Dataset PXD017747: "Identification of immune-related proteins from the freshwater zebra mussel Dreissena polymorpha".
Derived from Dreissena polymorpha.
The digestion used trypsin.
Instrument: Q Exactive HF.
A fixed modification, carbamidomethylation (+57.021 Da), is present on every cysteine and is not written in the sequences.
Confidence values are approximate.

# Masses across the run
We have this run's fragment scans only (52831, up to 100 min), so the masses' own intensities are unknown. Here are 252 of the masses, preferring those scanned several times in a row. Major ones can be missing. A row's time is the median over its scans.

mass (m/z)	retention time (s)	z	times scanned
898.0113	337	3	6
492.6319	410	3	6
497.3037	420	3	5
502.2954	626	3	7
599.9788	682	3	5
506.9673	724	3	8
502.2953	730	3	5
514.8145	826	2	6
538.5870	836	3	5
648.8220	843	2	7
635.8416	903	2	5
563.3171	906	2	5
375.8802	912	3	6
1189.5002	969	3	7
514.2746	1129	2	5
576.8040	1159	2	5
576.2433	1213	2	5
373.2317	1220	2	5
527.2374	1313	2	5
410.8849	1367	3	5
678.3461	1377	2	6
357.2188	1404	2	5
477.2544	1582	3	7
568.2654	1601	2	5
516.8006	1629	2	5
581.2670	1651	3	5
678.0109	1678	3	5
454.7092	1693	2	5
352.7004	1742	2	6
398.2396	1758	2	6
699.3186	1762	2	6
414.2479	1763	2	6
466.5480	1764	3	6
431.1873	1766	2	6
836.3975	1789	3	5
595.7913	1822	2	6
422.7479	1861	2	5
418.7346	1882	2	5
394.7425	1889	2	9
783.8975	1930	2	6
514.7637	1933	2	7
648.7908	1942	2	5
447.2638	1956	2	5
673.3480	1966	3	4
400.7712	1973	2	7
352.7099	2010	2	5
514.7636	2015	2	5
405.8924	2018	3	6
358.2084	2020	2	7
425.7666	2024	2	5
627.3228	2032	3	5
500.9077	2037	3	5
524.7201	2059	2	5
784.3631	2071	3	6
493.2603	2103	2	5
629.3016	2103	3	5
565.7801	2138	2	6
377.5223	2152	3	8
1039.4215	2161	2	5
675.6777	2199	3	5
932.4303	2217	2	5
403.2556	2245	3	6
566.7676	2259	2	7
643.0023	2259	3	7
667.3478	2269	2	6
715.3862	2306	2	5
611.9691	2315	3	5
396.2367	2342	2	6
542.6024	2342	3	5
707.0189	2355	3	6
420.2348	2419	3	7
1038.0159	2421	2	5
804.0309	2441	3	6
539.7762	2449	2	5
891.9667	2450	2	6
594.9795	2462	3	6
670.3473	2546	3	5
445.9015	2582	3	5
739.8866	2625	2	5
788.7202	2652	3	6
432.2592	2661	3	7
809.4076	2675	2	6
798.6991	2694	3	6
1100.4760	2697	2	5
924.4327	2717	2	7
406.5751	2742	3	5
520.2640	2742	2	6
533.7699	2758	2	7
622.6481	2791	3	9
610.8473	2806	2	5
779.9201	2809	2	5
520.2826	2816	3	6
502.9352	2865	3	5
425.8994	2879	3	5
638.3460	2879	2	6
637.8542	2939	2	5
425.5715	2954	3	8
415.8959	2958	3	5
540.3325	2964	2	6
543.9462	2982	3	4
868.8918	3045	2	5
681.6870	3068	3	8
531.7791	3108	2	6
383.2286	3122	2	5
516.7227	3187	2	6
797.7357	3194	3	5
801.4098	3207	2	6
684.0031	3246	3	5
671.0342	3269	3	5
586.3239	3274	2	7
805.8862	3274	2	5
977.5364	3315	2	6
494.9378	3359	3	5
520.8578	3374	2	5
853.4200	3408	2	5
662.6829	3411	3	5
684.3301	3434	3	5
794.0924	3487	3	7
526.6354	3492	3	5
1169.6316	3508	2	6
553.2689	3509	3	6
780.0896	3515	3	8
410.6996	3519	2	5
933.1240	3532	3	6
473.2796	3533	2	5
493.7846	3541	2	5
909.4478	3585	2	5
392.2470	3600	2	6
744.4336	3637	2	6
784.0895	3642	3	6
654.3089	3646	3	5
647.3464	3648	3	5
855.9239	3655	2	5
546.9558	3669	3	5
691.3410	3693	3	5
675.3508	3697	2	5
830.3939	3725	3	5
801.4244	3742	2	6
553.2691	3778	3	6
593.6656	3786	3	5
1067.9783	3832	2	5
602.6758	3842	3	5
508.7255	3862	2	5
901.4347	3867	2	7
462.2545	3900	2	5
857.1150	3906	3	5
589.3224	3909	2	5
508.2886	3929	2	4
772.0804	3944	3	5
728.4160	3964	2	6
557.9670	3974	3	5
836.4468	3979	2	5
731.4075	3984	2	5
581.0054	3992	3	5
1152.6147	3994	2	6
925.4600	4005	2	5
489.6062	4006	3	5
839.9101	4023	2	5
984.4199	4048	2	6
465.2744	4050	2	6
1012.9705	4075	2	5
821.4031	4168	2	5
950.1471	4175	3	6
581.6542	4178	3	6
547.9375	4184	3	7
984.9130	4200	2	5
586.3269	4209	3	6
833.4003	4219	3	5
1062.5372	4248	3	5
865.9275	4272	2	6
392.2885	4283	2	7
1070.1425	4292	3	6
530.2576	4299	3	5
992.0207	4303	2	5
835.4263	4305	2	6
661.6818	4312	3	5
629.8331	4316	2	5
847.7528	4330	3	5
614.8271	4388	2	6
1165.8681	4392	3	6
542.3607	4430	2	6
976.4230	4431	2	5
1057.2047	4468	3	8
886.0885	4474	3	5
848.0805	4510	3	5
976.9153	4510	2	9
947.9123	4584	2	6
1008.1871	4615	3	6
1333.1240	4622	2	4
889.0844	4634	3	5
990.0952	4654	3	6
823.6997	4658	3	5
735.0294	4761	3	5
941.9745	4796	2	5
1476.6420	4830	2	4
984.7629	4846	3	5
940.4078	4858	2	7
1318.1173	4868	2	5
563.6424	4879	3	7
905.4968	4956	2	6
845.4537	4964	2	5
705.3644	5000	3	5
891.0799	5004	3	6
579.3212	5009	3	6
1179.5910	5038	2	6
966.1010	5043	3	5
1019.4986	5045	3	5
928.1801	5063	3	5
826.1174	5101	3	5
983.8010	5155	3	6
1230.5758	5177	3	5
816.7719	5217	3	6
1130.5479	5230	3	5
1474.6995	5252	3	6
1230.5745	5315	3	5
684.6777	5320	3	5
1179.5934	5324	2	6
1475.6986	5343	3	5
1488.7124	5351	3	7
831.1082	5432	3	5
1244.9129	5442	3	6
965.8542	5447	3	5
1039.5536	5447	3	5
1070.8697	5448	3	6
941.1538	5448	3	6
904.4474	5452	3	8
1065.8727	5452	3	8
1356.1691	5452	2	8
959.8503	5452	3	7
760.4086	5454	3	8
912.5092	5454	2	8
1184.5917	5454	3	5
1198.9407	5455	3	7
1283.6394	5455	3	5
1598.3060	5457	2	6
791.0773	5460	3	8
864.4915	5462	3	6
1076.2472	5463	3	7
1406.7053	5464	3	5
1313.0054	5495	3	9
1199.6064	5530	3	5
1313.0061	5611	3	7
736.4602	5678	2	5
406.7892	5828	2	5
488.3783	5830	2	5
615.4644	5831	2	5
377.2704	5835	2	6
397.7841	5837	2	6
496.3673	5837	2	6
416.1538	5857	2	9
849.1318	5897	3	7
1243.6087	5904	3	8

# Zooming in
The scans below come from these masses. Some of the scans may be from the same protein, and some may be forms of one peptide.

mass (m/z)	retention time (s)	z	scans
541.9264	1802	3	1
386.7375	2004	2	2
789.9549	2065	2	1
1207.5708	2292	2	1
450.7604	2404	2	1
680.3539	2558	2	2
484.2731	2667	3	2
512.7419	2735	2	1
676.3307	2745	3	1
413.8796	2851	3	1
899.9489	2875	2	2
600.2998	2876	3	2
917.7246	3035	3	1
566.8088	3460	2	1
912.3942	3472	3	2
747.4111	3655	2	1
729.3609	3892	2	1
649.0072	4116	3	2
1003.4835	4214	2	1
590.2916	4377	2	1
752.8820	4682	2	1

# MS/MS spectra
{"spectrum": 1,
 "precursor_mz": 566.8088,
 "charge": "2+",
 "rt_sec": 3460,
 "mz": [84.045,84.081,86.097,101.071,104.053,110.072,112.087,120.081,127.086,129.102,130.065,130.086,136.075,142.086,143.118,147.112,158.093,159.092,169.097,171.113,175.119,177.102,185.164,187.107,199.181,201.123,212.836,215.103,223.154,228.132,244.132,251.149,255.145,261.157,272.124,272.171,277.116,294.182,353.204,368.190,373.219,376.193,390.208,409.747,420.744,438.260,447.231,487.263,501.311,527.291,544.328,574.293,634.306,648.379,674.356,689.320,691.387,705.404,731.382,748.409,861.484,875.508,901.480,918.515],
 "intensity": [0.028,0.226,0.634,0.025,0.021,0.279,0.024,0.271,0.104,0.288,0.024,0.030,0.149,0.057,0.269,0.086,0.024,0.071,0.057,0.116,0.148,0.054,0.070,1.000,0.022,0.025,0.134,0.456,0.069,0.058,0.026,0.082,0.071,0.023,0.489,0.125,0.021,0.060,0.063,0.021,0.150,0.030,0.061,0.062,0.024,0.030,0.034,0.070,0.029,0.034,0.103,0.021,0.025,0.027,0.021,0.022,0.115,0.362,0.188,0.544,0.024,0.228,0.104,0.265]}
Sequences that fit: no reliable match

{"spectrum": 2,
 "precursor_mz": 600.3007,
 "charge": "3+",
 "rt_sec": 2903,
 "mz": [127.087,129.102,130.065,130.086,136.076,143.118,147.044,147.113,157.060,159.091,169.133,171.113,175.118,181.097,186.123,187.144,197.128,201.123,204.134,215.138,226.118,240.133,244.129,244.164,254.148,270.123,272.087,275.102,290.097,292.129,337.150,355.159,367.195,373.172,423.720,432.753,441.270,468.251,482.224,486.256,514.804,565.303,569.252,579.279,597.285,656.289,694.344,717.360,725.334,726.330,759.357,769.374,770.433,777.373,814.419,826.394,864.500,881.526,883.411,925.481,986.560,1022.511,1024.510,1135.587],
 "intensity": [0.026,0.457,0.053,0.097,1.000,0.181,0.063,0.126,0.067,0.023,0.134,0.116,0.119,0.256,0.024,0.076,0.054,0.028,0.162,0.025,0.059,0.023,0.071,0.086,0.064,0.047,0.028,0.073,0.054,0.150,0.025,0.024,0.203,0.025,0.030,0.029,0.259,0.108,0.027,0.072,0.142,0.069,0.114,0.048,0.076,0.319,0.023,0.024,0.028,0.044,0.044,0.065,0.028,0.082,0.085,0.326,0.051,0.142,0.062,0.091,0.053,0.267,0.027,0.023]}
Sequences that fit:
1) YQEDKLPVGISSDYGK: 99%
Assignments: 147.113 y1 | 204.134 y2 | 367.195 y3 | 482.224 y4 | 569.252 y5 | 656.289 y6 | 769.374 y7 | 826.394 y8 | 1022.511 y10 | 1135.587 y11 | 292.129 b2 | 777.373 b6 | 129.102 y1-H2O | 130.086 y1-NH3 | 186.123 y2-H2O | 275.102 b2-NH3 | 759.357 b6-H2O | 143.118 internal GI-CO | 169.133 internal PV-CO | 171.113 internal GI | 197.128 internal PV | 201.123 internal IS | 244.129 internal DK | 254.148 internal PVG | 272.087 internal SSD-H2O | 290.097 internal SSD | 355.159 internal EDK-H2O | 373.172 internal EDK | 486.256 internal EDKL | 136.076 imm Y

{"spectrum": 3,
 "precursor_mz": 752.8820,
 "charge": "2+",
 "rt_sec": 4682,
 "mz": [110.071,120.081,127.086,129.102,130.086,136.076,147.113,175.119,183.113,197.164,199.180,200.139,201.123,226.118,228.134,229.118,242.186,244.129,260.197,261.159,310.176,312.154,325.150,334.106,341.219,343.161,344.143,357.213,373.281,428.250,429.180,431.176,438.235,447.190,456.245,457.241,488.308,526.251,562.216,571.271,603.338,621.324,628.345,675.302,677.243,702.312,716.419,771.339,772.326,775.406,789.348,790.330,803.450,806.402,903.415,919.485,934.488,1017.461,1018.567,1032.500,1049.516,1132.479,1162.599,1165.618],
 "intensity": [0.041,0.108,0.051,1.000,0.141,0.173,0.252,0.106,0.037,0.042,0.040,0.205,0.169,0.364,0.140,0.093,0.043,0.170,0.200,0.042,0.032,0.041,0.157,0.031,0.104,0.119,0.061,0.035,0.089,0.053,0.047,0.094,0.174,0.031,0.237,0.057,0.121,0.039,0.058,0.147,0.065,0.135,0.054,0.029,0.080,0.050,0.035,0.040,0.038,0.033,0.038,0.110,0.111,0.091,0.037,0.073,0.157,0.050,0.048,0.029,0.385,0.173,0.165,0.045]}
Sequences that fit:
1) (ac)-GDKIDMSLDDIIK: 99%
Assignments: 147.113 y1 | 260.197 y2 | 373.281 y3 | 488.308 y4 | 603.338 y5 | 716.419 y6 | 803.450 y7 | 934.488 y8 | 1049.516 y9 | 1162.599 y10 | 343.161 b3 | 456.245 b4 | 571.271 b5 | 702.312 b6 | 789.348 b7 | 1017.461 b9 | 1132.479 b10 | 129.102 y1-H2O | 130.086 y1-NH3 | 242.186 y2-H2O | 1032.500 y9-NH3 | 325.150 b3-H2O | 438.235 b4-H2O | 771.339 b7-H2O | 428.250 a4 | 183.113 internal SL-H2O | 201.123 internal SL | 229.118 internal ID | 244.129 internal DK | 334.106 internal DMS | 344.143 internal LDD | 357.213 internal DKI | 431.176 internal SLDD | 447.190 internal IDMS

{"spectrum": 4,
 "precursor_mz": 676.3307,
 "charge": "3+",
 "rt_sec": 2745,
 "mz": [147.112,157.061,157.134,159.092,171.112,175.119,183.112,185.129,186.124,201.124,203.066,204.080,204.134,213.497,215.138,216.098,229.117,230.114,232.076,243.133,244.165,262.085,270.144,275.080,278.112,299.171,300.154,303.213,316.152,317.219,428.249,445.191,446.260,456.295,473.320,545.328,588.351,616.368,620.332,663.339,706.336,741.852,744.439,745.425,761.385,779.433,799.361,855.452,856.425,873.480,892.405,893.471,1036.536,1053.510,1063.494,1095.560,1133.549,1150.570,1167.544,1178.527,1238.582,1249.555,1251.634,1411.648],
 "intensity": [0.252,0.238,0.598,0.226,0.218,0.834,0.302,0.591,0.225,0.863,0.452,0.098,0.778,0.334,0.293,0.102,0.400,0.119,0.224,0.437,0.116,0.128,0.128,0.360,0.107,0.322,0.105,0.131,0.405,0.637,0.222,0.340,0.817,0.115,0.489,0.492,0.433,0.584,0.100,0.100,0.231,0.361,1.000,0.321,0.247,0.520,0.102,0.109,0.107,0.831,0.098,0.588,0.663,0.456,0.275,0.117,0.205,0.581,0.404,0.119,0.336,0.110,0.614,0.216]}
Sequences that fit:
1) SDIEVACTNYEGVDAVKR selected as M+1: 90%
Assignments: 175.119 y1 | 303.213 y2 | 473.320 y4 | 588.351 y5 | 744.439 y7 | 873.480 y8 | 1036.536 y9 | 1150.570 y10 | 1251.634 y11 | 1411.648 y12 | 706.336 y12 2+ | 741.852 y13 2+ | 203.066 b2 | 316.152 b3 | 445.191 b4 | 456.295 y4-NH3 | 1133.549 y10-NH3 | 300.154 internal EVA

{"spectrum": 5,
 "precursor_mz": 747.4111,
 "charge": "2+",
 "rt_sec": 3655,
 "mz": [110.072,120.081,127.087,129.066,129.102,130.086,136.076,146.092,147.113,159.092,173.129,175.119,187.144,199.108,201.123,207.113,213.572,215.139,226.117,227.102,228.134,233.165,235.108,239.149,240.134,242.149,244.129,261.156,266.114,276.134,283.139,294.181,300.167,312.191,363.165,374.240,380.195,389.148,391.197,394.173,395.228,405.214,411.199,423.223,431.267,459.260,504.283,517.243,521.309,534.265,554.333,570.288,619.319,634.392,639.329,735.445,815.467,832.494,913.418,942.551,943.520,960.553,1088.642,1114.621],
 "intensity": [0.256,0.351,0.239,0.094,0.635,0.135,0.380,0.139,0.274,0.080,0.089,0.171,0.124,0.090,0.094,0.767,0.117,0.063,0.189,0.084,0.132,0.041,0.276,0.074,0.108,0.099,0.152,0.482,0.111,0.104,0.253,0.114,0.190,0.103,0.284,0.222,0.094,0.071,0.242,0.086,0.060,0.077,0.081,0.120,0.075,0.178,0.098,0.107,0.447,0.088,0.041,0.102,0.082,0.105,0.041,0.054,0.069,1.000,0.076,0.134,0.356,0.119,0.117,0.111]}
Sequences that fit:
1) SFQK(carb)QPTIFLNK: 90%
Assignments: 147.113 y1 | 261.156 y2 | 374.240 y3 | 521.309 y4 | 634.392 y5 | 735.445 y6 | 832.494 y7 | 960.553 y8 | 235.108 b2 | 363.165 b3 | 534.265 b4 | 380.195 b6 2+ | 129.102 y1-H2O | 130.086 y1-NH3 | 244.129 y2-NH3 | 504.283 y4-NH3 | 815.467 y7-NH3 | 943.520 y8-NH3 | 1114.621 y9-NH3 | 517.243 b4-NH3 | 207.113 a2 | 187.144 internal TI-CO | 199.108 internal PT | 215.139 internal TI | 226.117 internal QP | 228.134 internal LN | 276.134 internal FQ | 294.181 internal PTI-H2O | 300.167 internal QK(carb) | 312.191 internal PTI | 459.260 internal PTIF | 120.081 imm F

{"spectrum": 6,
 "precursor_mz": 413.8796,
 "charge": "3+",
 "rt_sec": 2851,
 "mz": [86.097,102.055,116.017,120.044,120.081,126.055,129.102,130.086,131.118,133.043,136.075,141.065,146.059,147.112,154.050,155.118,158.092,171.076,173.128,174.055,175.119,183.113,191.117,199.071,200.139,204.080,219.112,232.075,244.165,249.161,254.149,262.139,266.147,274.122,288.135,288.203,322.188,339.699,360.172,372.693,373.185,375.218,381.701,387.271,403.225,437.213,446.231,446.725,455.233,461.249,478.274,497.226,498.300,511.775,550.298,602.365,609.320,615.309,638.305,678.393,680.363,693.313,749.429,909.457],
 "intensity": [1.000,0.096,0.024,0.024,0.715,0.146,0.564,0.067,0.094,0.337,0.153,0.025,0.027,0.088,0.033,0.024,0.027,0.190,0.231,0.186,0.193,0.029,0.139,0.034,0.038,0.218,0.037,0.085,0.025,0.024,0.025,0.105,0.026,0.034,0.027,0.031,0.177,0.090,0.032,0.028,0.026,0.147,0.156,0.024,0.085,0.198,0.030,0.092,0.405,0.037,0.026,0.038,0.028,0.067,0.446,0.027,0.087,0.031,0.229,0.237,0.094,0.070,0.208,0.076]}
Sequences that fit: not identified

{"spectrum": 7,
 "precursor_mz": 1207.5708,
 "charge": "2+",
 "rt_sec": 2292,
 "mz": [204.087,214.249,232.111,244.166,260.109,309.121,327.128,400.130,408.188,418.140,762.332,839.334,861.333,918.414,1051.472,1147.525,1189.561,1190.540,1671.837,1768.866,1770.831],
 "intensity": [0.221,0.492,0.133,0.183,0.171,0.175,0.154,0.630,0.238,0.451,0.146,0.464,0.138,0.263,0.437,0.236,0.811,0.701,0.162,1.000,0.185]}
Sequences that fit:
1) EQCVKPVNNANQLGVCCPTPK selected as M+1: 80%
Assignments: 244.166 y2 | 762.332 y6 | 918.414 y8 | 1768.866 y16 | 418.140 b3 | 400.130 b3-H2O

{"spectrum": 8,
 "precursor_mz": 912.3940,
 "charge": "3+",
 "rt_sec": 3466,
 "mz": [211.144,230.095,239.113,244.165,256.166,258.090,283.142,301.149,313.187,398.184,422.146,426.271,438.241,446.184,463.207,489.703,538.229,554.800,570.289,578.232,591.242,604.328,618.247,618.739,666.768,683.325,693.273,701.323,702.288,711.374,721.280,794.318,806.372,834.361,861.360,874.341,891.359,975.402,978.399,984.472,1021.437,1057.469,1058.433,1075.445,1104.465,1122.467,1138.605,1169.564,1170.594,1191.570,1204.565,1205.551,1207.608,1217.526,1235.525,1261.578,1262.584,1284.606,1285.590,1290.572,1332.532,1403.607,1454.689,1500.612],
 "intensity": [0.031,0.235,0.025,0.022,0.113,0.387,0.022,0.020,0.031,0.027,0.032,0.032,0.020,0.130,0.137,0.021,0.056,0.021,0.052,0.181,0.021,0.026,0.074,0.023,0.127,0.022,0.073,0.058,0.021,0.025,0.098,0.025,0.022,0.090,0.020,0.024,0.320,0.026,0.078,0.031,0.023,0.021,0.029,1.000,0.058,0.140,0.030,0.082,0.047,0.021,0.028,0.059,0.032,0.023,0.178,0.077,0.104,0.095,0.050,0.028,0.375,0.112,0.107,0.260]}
Sequences that fit:
1) DGKTPAMCGGFIPAPCPSPTDDCQR: 99%
Assignments: 463.207 y3 | 578.232 y4 | 693.273 y5 | 794.318 y6 | 891.359 y7 | 446.184 y7 2+ | 978.399 y8 | 489.703 y8 2+ | 1075.445 y9 | 538.229 y9 2+ | 618.247 y10 2+ | 1332.532 y11 | 666.768 y11 2+ | 702.288 y12 2+ | 1500.612 y13 | 301.149 b3 | 570.289 b6 | 701.323 b7 | 861.360 b8 | 975.402 b10 | 1122.467 b11 | 874.341 y7-NH3 | 1058.433 y9-NH3 | 283.142 b3-H2O | 683.325 b7-H2O | 1104.465 b11-H2O | 1217.526 b12-H2O | 211.144 internal IP | 230.095 internal PC-CO | 258.090 internal PC | 422.146 internal CGGF

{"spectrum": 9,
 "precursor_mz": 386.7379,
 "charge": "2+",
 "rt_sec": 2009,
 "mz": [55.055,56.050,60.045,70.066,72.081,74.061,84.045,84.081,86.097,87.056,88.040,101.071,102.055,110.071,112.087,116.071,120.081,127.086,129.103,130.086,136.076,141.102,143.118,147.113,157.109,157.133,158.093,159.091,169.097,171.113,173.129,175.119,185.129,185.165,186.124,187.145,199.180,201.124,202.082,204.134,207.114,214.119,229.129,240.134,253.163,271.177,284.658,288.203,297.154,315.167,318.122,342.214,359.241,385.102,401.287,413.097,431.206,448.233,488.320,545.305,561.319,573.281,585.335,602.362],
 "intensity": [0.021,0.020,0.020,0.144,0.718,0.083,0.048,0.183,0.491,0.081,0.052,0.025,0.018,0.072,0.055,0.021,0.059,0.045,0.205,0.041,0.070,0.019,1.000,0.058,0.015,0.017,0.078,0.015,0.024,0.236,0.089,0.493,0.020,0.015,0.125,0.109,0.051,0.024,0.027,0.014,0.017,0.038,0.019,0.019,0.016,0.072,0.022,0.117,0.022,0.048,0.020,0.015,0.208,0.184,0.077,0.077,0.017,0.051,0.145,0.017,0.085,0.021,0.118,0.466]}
Sequences that fit:
1) AVNSILR: 85%
Assignments: 175.119 y1 | 288.203 y2 | 401.287 y3 | 488.320 y4 | 602.362 y5 | 171.113 b2 | 157.109 y1-H2O | 158.093 y1-NH3 | 271.177 y2-NH3 | 585.335 y5-NH3 | 342.214 y6-H2O 2+ | 143.118 a2 | 173.129 internal SI-CO | 186.124 internal VN-CO | 201.124 internal SI | 202.082 internal NS | 214.119 internal VN | 297.154 internal NSI-H2O | 315.167 internal NSI | 60.045 imm S | 72.081 imm V | 86.097 imm L/I | 87.056 imm N | 112.087 imm R-NH3

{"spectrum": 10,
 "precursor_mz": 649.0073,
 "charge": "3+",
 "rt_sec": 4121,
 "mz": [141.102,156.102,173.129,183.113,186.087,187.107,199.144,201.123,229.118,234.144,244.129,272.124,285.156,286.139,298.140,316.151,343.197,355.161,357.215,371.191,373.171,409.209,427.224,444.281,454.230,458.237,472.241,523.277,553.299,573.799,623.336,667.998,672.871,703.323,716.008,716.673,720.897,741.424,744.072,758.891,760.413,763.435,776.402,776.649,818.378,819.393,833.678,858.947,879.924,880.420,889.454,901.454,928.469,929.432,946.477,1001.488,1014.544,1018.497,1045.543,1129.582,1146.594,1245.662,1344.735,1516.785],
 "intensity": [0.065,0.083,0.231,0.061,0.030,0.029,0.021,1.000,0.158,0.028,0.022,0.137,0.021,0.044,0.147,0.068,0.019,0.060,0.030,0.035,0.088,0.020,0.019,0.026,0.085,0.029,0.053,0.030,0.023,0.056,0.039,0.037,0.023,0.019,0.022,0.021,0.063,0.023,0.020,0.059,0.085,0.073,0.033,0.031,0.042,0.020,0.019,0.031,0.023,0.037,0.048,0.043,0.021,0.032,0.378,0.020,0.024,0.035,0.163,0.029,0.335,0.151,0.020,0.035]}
Sequences that fit:
1) DISIGDVVTVGECRPLSK: 99%
Assignments: 234.144 y2 | 444.281 y4 | 760.413 y6 | 889.454 y7 | 946.477 y8 | 1045.543 y9 | 523.277 y9 2+ | 1146.594 y10 | 573.799 y10 2+ | 1245.662 y11 | 623.336 y11 2+ | 1344.735 y12 | 672.871 y12 2+ | 1516.785 y14 | 758.891 y14 2+ | 858.947 y16 2+ | 229.118 b2 | 316.151 b3 | 928.469 y8-H2O | 298.140 b3-H2O | 201.123 a2 | 199.144 internal VV | 272.124 internal GDV | 286.139 internal IGD | 357.215 internal VTVG | 371.191 internal GDVV | 373.171 internal SIGD

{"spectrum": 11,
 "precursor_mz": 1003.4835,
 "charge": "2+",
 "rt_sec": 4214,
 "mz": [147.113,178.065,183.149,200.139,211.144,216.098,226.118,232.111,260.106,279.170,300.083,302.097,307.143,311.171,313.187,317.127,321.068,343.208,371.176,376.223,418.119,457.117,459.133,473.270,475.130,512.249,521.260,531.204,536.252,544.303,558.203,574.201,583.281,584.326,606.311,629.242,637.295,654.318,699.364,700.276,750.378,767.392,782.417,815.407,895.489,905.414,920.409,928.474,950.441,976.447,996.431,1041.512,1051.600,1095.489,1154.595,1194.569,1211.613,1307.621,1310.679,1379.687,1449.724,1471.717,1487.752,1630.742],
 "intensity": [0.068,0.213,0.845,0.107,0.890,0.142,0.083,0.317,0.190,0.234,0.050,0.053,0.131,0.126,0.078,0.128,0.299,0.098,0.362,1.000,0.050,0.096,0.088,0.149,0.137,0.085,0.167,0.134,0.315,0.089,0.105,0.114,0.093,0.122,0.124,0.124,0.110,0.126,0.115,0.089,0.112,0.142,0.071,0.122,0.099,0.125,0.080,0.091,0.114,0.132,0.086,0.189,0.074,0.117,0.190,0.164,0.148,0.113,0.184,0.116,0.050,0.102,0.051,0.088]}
Sequences that fit:
1) CVKPVNNSAALGVCCPLF: 99%
Assignments: 279.170 y2 | 376.223 y3 | 536.252 y4 | 1194.569 y11 | 260.106 b2 | 584.326 b5 | 1041.512 b10 | 521.260 b10 2+ | 1154.595 b11 | 1211.613 b12 | 606.311 b12 2+ | 1310.679 b13 | 1630.742 b15 | 371.176 b3-NH3 | 512.249 b10-H2O 2+ | 232.111 a2 | 311.171 internal PVN | 313.187 internal AALG | 317.127 internal GVC | 418.119 internal CCP | 531.204 internal CCPL | 583.281 internal PVNNSA

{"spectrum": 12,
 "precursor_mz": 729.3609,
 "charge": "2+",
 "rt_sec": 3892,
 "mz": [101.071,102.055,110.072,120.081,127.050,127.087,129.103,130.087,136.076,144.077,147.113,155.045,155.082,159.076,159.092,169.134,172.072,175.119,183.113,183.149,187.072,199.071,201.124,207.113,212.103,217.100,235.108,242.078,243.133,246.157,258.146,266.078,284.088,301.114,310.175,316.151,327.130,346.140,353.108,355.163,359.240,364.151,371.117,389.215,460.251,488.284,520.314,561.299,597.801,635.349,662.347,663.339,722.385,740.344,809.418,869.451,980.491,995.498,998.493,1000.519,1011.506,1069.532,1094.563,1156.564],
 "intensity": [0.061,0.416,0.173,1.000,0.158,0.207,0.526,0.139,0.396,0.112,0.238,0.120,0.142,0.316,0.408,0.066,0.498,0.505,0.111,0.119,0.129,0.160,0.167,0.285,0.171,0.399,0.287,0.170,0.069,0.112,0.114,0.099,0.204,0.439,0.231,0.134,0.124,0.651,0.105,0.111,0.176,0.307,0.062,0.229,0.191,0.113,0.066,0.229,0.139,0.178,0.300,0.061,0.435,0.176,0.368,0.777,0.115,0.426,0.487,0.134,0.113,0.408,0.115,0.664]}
Sequences that fit:
1) FSEVWFTTANQK: 90%
Assignments: 147.113 y1 | 389.215 y3 | 460.251 y4 | 561.299 y5 | 662.347 y6 | 809.418 y7 | 995.498 y8 | 1094.563 y9 | 235.108 b2 | 364.151 b3 | 129.103 y1-H2O | 130.087 y1-NH3 | 258.146 y2-NH3 | 217.100 b2-H2O | 346.140 b3-H2O | 207.113 a2 | 316.151 internal SEV | 101.071 imm Q | 102.055 imm E | 120.081 imm F | 159.092 imm W

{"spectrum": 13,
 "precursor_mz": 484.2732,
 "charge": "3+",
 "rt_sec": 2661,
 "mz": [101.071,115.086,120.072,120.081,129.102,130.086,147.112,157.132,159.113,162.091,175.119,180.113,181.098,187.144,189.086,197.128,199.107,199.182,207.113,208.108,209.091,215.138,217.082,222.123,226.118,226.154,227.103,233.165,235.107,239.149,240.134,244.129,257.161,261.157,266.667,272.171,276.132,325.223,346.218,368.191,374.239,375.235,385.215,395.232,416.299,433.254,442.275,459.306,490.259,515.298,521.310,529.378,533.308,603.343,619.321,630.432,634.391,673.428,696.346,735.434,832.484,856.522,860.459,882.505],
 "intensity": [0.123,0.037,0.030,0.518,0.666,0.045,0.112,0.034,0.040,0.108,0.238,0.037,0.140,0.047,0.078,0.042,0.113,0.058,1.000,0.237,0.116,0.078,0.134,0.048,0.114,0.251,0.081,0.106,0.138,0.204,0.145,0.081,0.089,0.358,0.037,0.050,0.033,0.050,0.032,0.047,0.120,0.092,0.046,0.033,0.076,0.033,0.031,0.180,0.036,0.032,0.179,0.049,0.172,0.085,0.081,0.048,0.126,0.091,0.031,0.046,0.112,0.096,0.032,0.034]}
Against scan 5, the neutral mass is about 43.01 Da lighter. The peaks in common include that scan's b2, y1, y2, y3, y4, y5, y6 and y7.
Sequences that fit:
1) SFQKQPTIFLNK: 99%
Assignments: 147.112 y1 | 261.157 y2 | 374.239 y3 | 521.310 y4 | 634.391 y5 | 735.434 y6 | 832.484 y7 | 235.107 b2 | 619.321 b5 | 129.102 y1-H2O | 130.086 y1-NH3 | 244.129 y2-NH3 | 207.113 a2 | 385.215 internal QKQ | 101.071 imm Q | 120.081 imm F

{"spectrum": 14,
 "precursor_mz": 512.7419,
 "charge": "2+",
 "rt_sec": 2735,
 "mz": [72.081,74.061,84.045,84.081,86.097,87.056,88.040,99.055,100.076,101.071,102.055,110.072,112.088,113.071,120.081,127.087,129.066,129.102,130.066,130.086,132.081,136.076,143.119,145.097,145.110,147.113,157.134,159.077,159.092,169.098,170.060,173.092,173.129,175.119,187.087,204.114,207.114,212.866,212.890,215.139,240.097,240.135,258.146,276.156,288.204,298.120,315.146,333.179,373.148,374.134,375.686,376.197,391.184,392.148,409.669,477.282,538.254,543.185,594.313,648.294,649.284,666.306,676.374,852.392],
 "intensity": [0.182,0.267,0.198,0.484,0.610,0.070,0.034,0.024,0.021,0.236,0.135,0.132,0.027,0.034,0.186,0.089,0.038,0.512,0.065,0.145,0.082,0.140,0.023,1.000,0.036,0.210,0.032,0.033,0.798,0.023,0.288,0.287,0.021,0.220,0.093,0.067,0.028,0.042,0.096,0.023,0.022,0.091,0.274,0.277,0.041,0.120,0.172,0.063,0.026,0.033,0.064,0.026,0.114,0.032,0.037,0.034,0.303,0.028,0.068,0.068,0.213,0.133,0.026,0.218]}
Sequences that fit:
1) TAWQFDEK: 99%
Assignments: 147.113 y1 | 276.156 y2 | 391.184 y3 | 538.254 y4 | 666.306 y5 | 852.392 y6 | 173.092 b2 | 129.102 y1-H2O | 130.086 y1-NH3 | 258.146 y2-H2O | 648.294 y5-H2O | 649.284 y5-NH3 | 74.061 a1 | 145.097 a2 | 315.146 internal WQ | 374.134 internal FDE-H2O | 392.148 internal FDE | 84.045 imm E-H2O | 84.081 imm K-NH3 | 88.040 imm D | 101.071 imm Q | 102.055 imm E | 120.081 imm F | 159.092 imm W

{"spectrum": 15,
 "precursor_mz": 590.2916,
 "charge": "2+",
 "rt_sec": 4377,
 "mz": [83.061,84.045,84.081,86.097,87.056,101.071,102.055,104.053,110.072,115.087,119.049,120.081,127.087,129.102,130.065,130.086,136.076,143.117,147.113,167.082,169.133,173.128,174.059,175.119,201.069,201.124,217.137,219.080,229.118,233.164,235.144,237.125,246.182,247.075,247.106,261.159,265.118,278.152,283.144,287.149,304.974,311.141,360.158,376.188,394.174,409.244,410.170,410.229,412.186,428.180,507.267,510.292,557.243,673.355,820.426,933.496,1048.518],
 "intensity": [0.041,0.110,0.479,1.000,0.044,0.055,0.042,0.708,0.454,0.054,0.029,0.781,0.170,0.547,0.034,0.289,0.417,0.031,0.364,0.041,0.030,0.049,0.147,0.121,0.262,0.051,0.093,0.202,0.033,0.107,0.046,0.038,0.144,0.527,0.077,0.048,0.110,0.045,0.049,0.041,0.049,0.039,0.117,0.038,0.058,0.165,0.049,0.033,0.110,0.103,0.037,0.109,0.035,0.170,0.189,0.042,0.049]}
Sequences that fit:
1) MDLFYTYVK: 99%
Assignments: 147.113 y1 | 246.182 y2 | 409.244 y3 | 510.292 y4 | 673.355 y5 | 820.426 y6 | 933.496 y7 | 247.075 b2 | 360.158 b3 | 129.102 y1-H2O | 130.086 y1-NH3 | 219.080 a2 | 201.124 internal DL-CO | 229.118 internal DL | 233.164 internal LF-CO | 237.125 internal YT-CO | 247.106 internal YT-H2O | 261.159 internal LF | 265.118 internal YT | 283.144 internal FY-CO | 311.141 internal FY | 376.188 internal DLF | 394.174 internal FYT-H2O | 410.170 internal YTY-H2O | 412.186 internal FYT | 428.180 internal YTY | 84.081 imm K-NH3 | 86.097 imm L/I | 104.053 imm M | 120.081 imm F | 136.076 imm Y

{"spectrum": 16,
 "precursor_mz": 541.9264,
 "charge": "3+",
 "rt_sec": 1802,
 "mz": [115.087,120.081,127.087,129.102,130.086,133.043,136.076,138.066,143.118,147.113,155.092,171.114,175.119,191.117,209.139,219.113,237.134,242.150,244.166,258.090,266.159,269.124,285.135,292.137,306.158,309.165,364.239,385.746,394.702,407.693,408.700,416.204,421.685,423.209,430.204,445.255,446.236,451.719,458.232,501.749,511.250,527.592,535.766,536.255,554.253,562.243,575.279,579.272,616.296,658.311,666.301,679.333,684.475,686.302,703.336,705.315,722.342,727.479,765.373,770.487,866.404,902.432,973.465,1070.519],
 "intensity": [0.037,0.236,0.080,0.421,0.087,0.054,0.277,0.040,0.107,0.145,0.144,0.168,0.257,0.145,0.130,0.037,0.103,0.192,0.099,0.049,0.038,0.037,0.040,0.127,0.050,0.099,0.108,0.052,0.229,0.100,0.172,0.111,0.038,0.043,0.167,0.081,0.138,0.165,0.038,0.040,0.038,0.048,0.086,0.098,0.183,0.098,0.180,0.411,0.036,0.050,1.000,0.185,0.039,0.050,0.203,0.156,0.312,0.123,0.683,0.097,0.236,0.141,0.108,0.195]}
Sequences that fit:
1) HK(carb)NMPAHVSPCFR: 85%
Assignments: 175.119 y1 | 579.272 y4 | 666.301 y5 | 765.373 y6 | 902.432 y7 | 451.719 y7 2+ | 973.465 y8 | 1070.519 y9 | 535.766 y9 2+ | 658.311 y11 2+ | 309.165 b2 | 423.209 b3 | 554.253 b4 | 722.342 b6 | 430.204 b7 2+ | 562.243 y4-NH3 | 292.137 b2-NH3 | 705.315 b6-NH3 | 421.685 b7-NH3 2+ | 536.255 precursor-NH3 3+ | 209.139 internal HV-CO | 237.134 internal HV | 258.090 internal PC | 306.158 internal PAH | 120.081 imm F | 133.043 imm C(cam)

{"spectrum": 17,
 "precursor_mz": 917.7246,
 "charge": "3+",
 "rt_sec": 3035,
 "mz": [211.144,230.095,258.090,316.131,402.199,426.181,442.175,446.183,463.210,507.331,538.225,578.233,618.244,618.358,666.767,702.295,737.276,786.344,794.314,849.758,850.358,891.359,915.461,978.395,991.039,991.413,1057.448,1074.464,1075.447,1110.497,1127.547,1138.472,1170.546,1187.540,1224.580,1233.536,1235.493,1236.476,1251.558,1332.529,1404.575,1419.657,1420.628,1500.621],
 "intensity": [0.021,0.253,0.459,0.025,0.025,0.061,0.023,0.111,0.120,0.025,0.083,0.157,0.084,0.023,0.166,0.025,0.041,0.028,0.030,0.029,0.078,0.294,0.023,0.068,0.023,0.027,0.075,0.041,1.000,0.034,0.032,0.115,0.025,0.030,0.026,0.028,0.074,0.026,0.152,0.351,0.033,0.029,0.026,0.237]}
Compared with scan 8, this peptide measures about 15.99 Da heavier. Recurring here: scan 8's y8, y9, y9 2+, y10 2+, y11, y11 2+, y12 2+ and y13. Shifted by that mass: that scan's b10 to 991.413, b11 to 1138.472.
Sequences that fit:
1) DGKTPAM(ox)CGGFIPAPCPSPTDDCQR: 99%
Assignments: 463.210 y3 | 578.233 y4 | 794.314 y6 | 891.359 y7 | 446.183 y7 2+ | 978.395 y8 | 1075.447 y9 | 538.225 y9 2+ | 1235.493 y10 | 618.244 y10 2+ | 1332.529 y11 | 666.767 y11 2+ | 702.295 y12 2+ | 1500.621 y13 | 402.199 b4 | 991.413 b10 | 1138.472 b11 | 1251.558 b12 | 1419.657 b14 | 1057.448 y9-H2O | 1074.464 b11-CH4SO | 1233.536 b12-H2O | 211.144 internal IP | 230.095 internal PC-CO | 258.090 internal PC | 316.131 internal PAM(ox) | 426.181 internal PAPC | 442.175 internal PCPS

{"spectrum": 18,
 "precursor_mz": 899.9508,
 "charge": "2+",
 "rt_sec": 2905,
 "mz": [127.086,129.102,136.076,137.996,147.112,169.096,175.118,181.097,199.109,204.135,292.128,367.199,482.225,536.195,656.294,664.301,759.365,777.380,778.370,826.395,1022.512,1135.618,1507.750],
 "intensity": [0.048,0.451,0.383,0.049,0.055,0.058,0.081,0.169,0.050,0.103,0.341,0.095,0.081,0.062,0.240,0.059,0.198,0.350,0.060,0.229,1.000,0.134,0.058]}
The same neutral mass as scan 2, in a different charge state and at about the same time. Recurring here: that scan's b6, y1, y2, y3, y4, y6, y8 and y10.
Sequences that fit:
1) YQEDKLPVGISSDYGK: 99%
Assignments: 147.112 y1 | 204.135 y2 | 367.199 y3 | 482.225 y4 | 656.294 y6 | 826.395 y8 | 1022.512 y10 | 1135.618 y11 | 1507.750 y14 | 292.128 b2 | 536.195 b4 | 664.301 b5 | 777.380 b6 | 129.102 y1-H2O | 759.365 b6-H2O | 136.076 imm Y

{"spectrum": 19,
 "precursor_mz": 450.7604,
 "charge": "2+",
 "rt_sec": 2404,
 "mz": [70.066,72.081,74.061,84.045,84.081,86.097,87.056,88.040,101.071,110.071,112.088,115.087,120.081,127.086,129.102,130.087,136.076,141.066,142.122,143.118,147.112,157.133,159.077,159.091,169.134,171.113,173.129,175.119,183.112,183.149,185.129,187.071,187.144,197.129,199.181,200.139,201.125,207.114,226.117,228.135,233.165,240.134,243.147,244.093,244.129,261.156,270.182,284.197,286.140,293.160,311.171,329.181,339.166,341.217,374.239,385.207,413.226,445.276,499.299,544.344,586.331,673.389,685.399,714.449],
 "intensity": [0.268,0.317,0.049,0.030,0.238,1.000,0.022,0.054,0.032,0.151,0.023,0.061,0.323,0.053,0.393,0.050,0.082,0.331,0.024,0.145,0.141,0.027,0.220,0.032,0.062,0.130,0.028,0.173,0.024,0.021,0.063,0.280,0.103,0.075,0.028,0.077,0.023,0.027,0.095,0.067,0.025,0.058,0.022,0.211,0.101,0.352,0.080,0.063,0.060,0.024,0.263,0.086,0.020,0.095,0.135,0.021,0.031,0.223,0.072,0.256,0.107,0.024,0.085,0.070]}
Sequences that fit:
1) ADGLVALNK: 99%
Assignments: 147.112 y1 | 261.156 y2 | 374.239 y3 | 445.276 y4 | 544.344 y5 | 714.449 y7 | 187.071 b2 | 244.093 b3 | 129.102 y1-H2O | 130.087 y1-NH3 | 243.147 y2-H2O | 244.129 y2-NH3 | 339.166 b4-H2O | 159.077 a2 | 143.118 internal GL-CO | 157.133 internal AL-CO | 171.113 internal GL | 185.129 internal AL | 200.139 internal LN-CO | 228.135 internal LN | 270.182 internal GLV | 284.197 internal LVA | 286.140 internal DGL | 341.217 internal GLVA | 385.207 internal DGLV | 72.081 imm V | 84.081 imm K-NH3 | 86.097 imm L/I | 87.056 imm N | 88.040 imm D

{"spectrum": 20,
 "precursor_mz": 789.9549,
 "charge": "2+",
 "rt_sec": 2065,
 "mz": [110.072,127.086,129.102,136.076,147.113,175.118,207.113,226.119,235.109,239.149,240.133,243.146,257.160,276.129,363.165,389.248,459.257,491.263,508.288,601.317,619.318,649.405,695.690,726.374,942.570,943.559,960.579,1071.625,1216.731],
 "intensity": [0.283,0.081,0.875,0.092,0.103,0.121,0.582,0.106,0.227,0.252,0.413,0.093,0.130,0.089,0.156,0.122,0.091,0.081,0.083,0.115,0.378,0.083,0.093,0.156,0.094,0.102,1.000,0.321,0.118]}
Against scan 13, this peptide measures about 128.10 Da heavier. Shared peaks include scan 13's b2, b5 and y1. Shifted by that mass: scan 13's y2 to 389.248 (y3 here), y4 to 649.405 (y5 here), y7 to 960.579 (y8 here).
Sequences that fit:
1) SFQKQPTIFLNKK: 99%
Assignments: 147.113 y1 | 389.248 y3 | 649.405 y5 | 960.579 y8 | 1216.731 y10 | 235.109 b2 | 363.165 b3 | 491.263 b4 | 619.318 b5 | 129.102 y1-H2O | 942.570 y8-H2O | 943.559 y8-NH3 | 1071.625 y9-NH3 | 601.317 b5-H2O | 207.113 a2 | 226.119 internal QP | 243.146 internal NK | 257.160 internal QK | 459.257 internal PTIF

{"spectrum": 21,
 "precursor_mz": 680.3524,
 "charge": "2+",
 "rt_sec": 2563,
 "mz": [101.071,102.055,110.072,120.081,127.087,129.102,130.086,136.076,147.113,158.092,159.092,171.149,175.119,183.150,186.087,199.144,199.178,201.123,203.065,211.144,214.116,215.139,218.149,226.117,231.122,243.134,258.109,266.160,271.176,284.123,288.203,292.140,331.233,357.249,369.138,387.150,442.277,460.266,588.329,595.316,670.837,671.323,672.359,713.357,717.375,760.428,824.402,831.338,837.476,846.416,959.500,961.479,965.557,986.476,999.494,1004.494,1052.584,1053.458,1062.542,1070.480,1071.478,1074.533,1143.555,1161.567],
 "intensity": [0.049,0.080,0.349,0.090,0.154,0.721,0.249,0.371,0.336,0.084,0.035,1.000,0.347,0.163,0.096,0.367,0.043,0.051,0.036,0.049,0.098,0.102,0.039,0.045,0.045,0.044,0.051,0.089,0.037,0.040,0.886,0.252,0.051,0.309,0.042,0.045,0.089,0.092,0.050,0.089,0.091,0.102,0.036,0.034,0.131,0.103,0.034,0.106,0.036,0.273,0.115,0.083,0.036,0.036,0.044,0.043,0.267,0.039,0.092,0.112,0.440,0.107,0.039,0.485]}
Sequences that fit:
1) VVSDIEEQELAK: 99%
Assignments: 147.113 y1 | 218.149 y2 | 331.233 y3 | 588.329 y5 | 717.375 y6 | 846.416 y7 | 959.500 y8 | 1074.533 y9 | 1161.567 y10 | 199.144 b2 | 129.102 y1-H2O | 130.086 y1-NH3 | 201.123 y2-NH3 | 1143.555 y10-H2O | 171.149 a2 | 369.138 internal EEQ-H2O | 387.150 internal EEQ | 101.071 imm Q | 102.055 imm E

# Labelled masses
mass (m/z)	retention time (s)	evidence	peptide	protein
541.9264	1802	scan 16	HK(carb)NMPAHVSPCFR	Small ribosomal subunit protein uS17 (A0A9D4S2G2)
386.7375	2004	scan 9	AVNSILR	Eukaryotic translation initiation factor 2 subunit 1 (A0A9D4R116)
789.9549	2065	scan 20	SFQKQPTIFLNKK	Small ribosomal subunit protein uS17 (A0A9D4S2G2)
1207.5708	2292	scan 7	EQCVKPVNNANQLGVCCPTPK selected as M+1 (uncertain)	Uncharacterized protein (A0A9D4K816), if the peptide is right
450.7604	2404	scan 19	ADGLVALNK	Eukaryotic translation initiation factor 2 subunit 1 (A0A9D4R116)
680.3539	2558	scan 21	VVSDIEEQELAK	Eukaryotic translation initiation factor 2 subunit 1 (A0A9D4R116)
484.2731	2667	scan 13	SFQKQPTIFLNK	Small ribosomal subunit protein uS17 (A0A9D4S2G2)
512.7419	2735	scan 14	TAWQFDEK	Eukaryotic translation initiation factor 2 subunit 1 (A0A9D4R116)
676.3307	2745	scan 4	SDIEVACTNYEGVDAVKR selected as M+1	Eukaryotic translation initiation factor 2 subunit 1 (A0A9D4R116)
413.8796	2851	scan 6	not assigned	-
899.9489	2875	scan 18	YQEDKLPVGISSDYGK	Malectin domain-containing protein (A0A9D4N2H7)
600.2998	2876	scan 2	YQEDKLPVGISSDYGK	Malectin domain-containing protein (A0A9D4N2H7)
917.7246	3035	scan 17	DGKTPAM(ox)CGGFIPAPCPSPTDDCQR	Uncharacterized protein (A0A9D4K816)
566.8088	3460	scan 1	not assigned	-
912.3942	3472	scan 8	DGKTPAMCGGFIPAPCPSPTDDCQR	Uncharacterized protein (A0A9D4K816)
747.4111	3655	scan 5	SFQK(carb)QPTIFLNK	Small ribosomal subunit protein uS17 (A0A9D4S2G2)
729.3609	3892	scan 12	FSEVWFTTANQK	Malectin domain-containing protein (A0A9D4N2H7)
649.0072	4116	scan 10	DISIGDVVTVGECRPLSK	Small ribosomal subunit protein uS17 (A0A9D4S2G2)
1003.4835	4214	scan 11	CVKPVNNSAALGVCCPLF	Uncharacterized protein (A0A9D4K816)
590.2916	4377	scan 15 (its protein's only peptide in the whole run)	MDLFYTYVK	Eukaryotic translation initiation factor 5 (A0A9D4L8E5) (rests on one peptide)
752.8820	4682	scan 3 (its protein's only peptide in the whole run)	(ac)-GDKIDMSLDDIIK	Uncharacterized protein (A0A9D4M7Q1) (rests on one peptide)

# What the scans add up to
- Scans 2, 12 and 18: 2 peptides of Malectin domain-containing protein (DPMN_010685, A0A9D4N2H7). These scans cover residues 60-75 and 118-129 of its 130 residues.
- Scans 4, 9, 14, 19 and 21: 5 peptides of Eukaryotic translation initiation factor 2 subunit 1 (DPMN_091790, A0A9D4R116). These scans cover residues 26-32, 53-60, 111-128, 163-171 and 195-206 of its 248 residues.
- Scans 5, 10, 13, 16 and 20: 4 peptides of Small ribosomal subunit protein uS17 (DPMN_011404, A0A9D4S2G2). These scans cover residues 22-34 and 117-147 of its 169 residues.
- Scans 8, 11 and 17: 2 peptides of Uncharacterized protein (DPMN_108061, A0A9D4K816). These scans cover residues 255-279 and 314-331 of its 334 residues. Scan 7 may belong here too.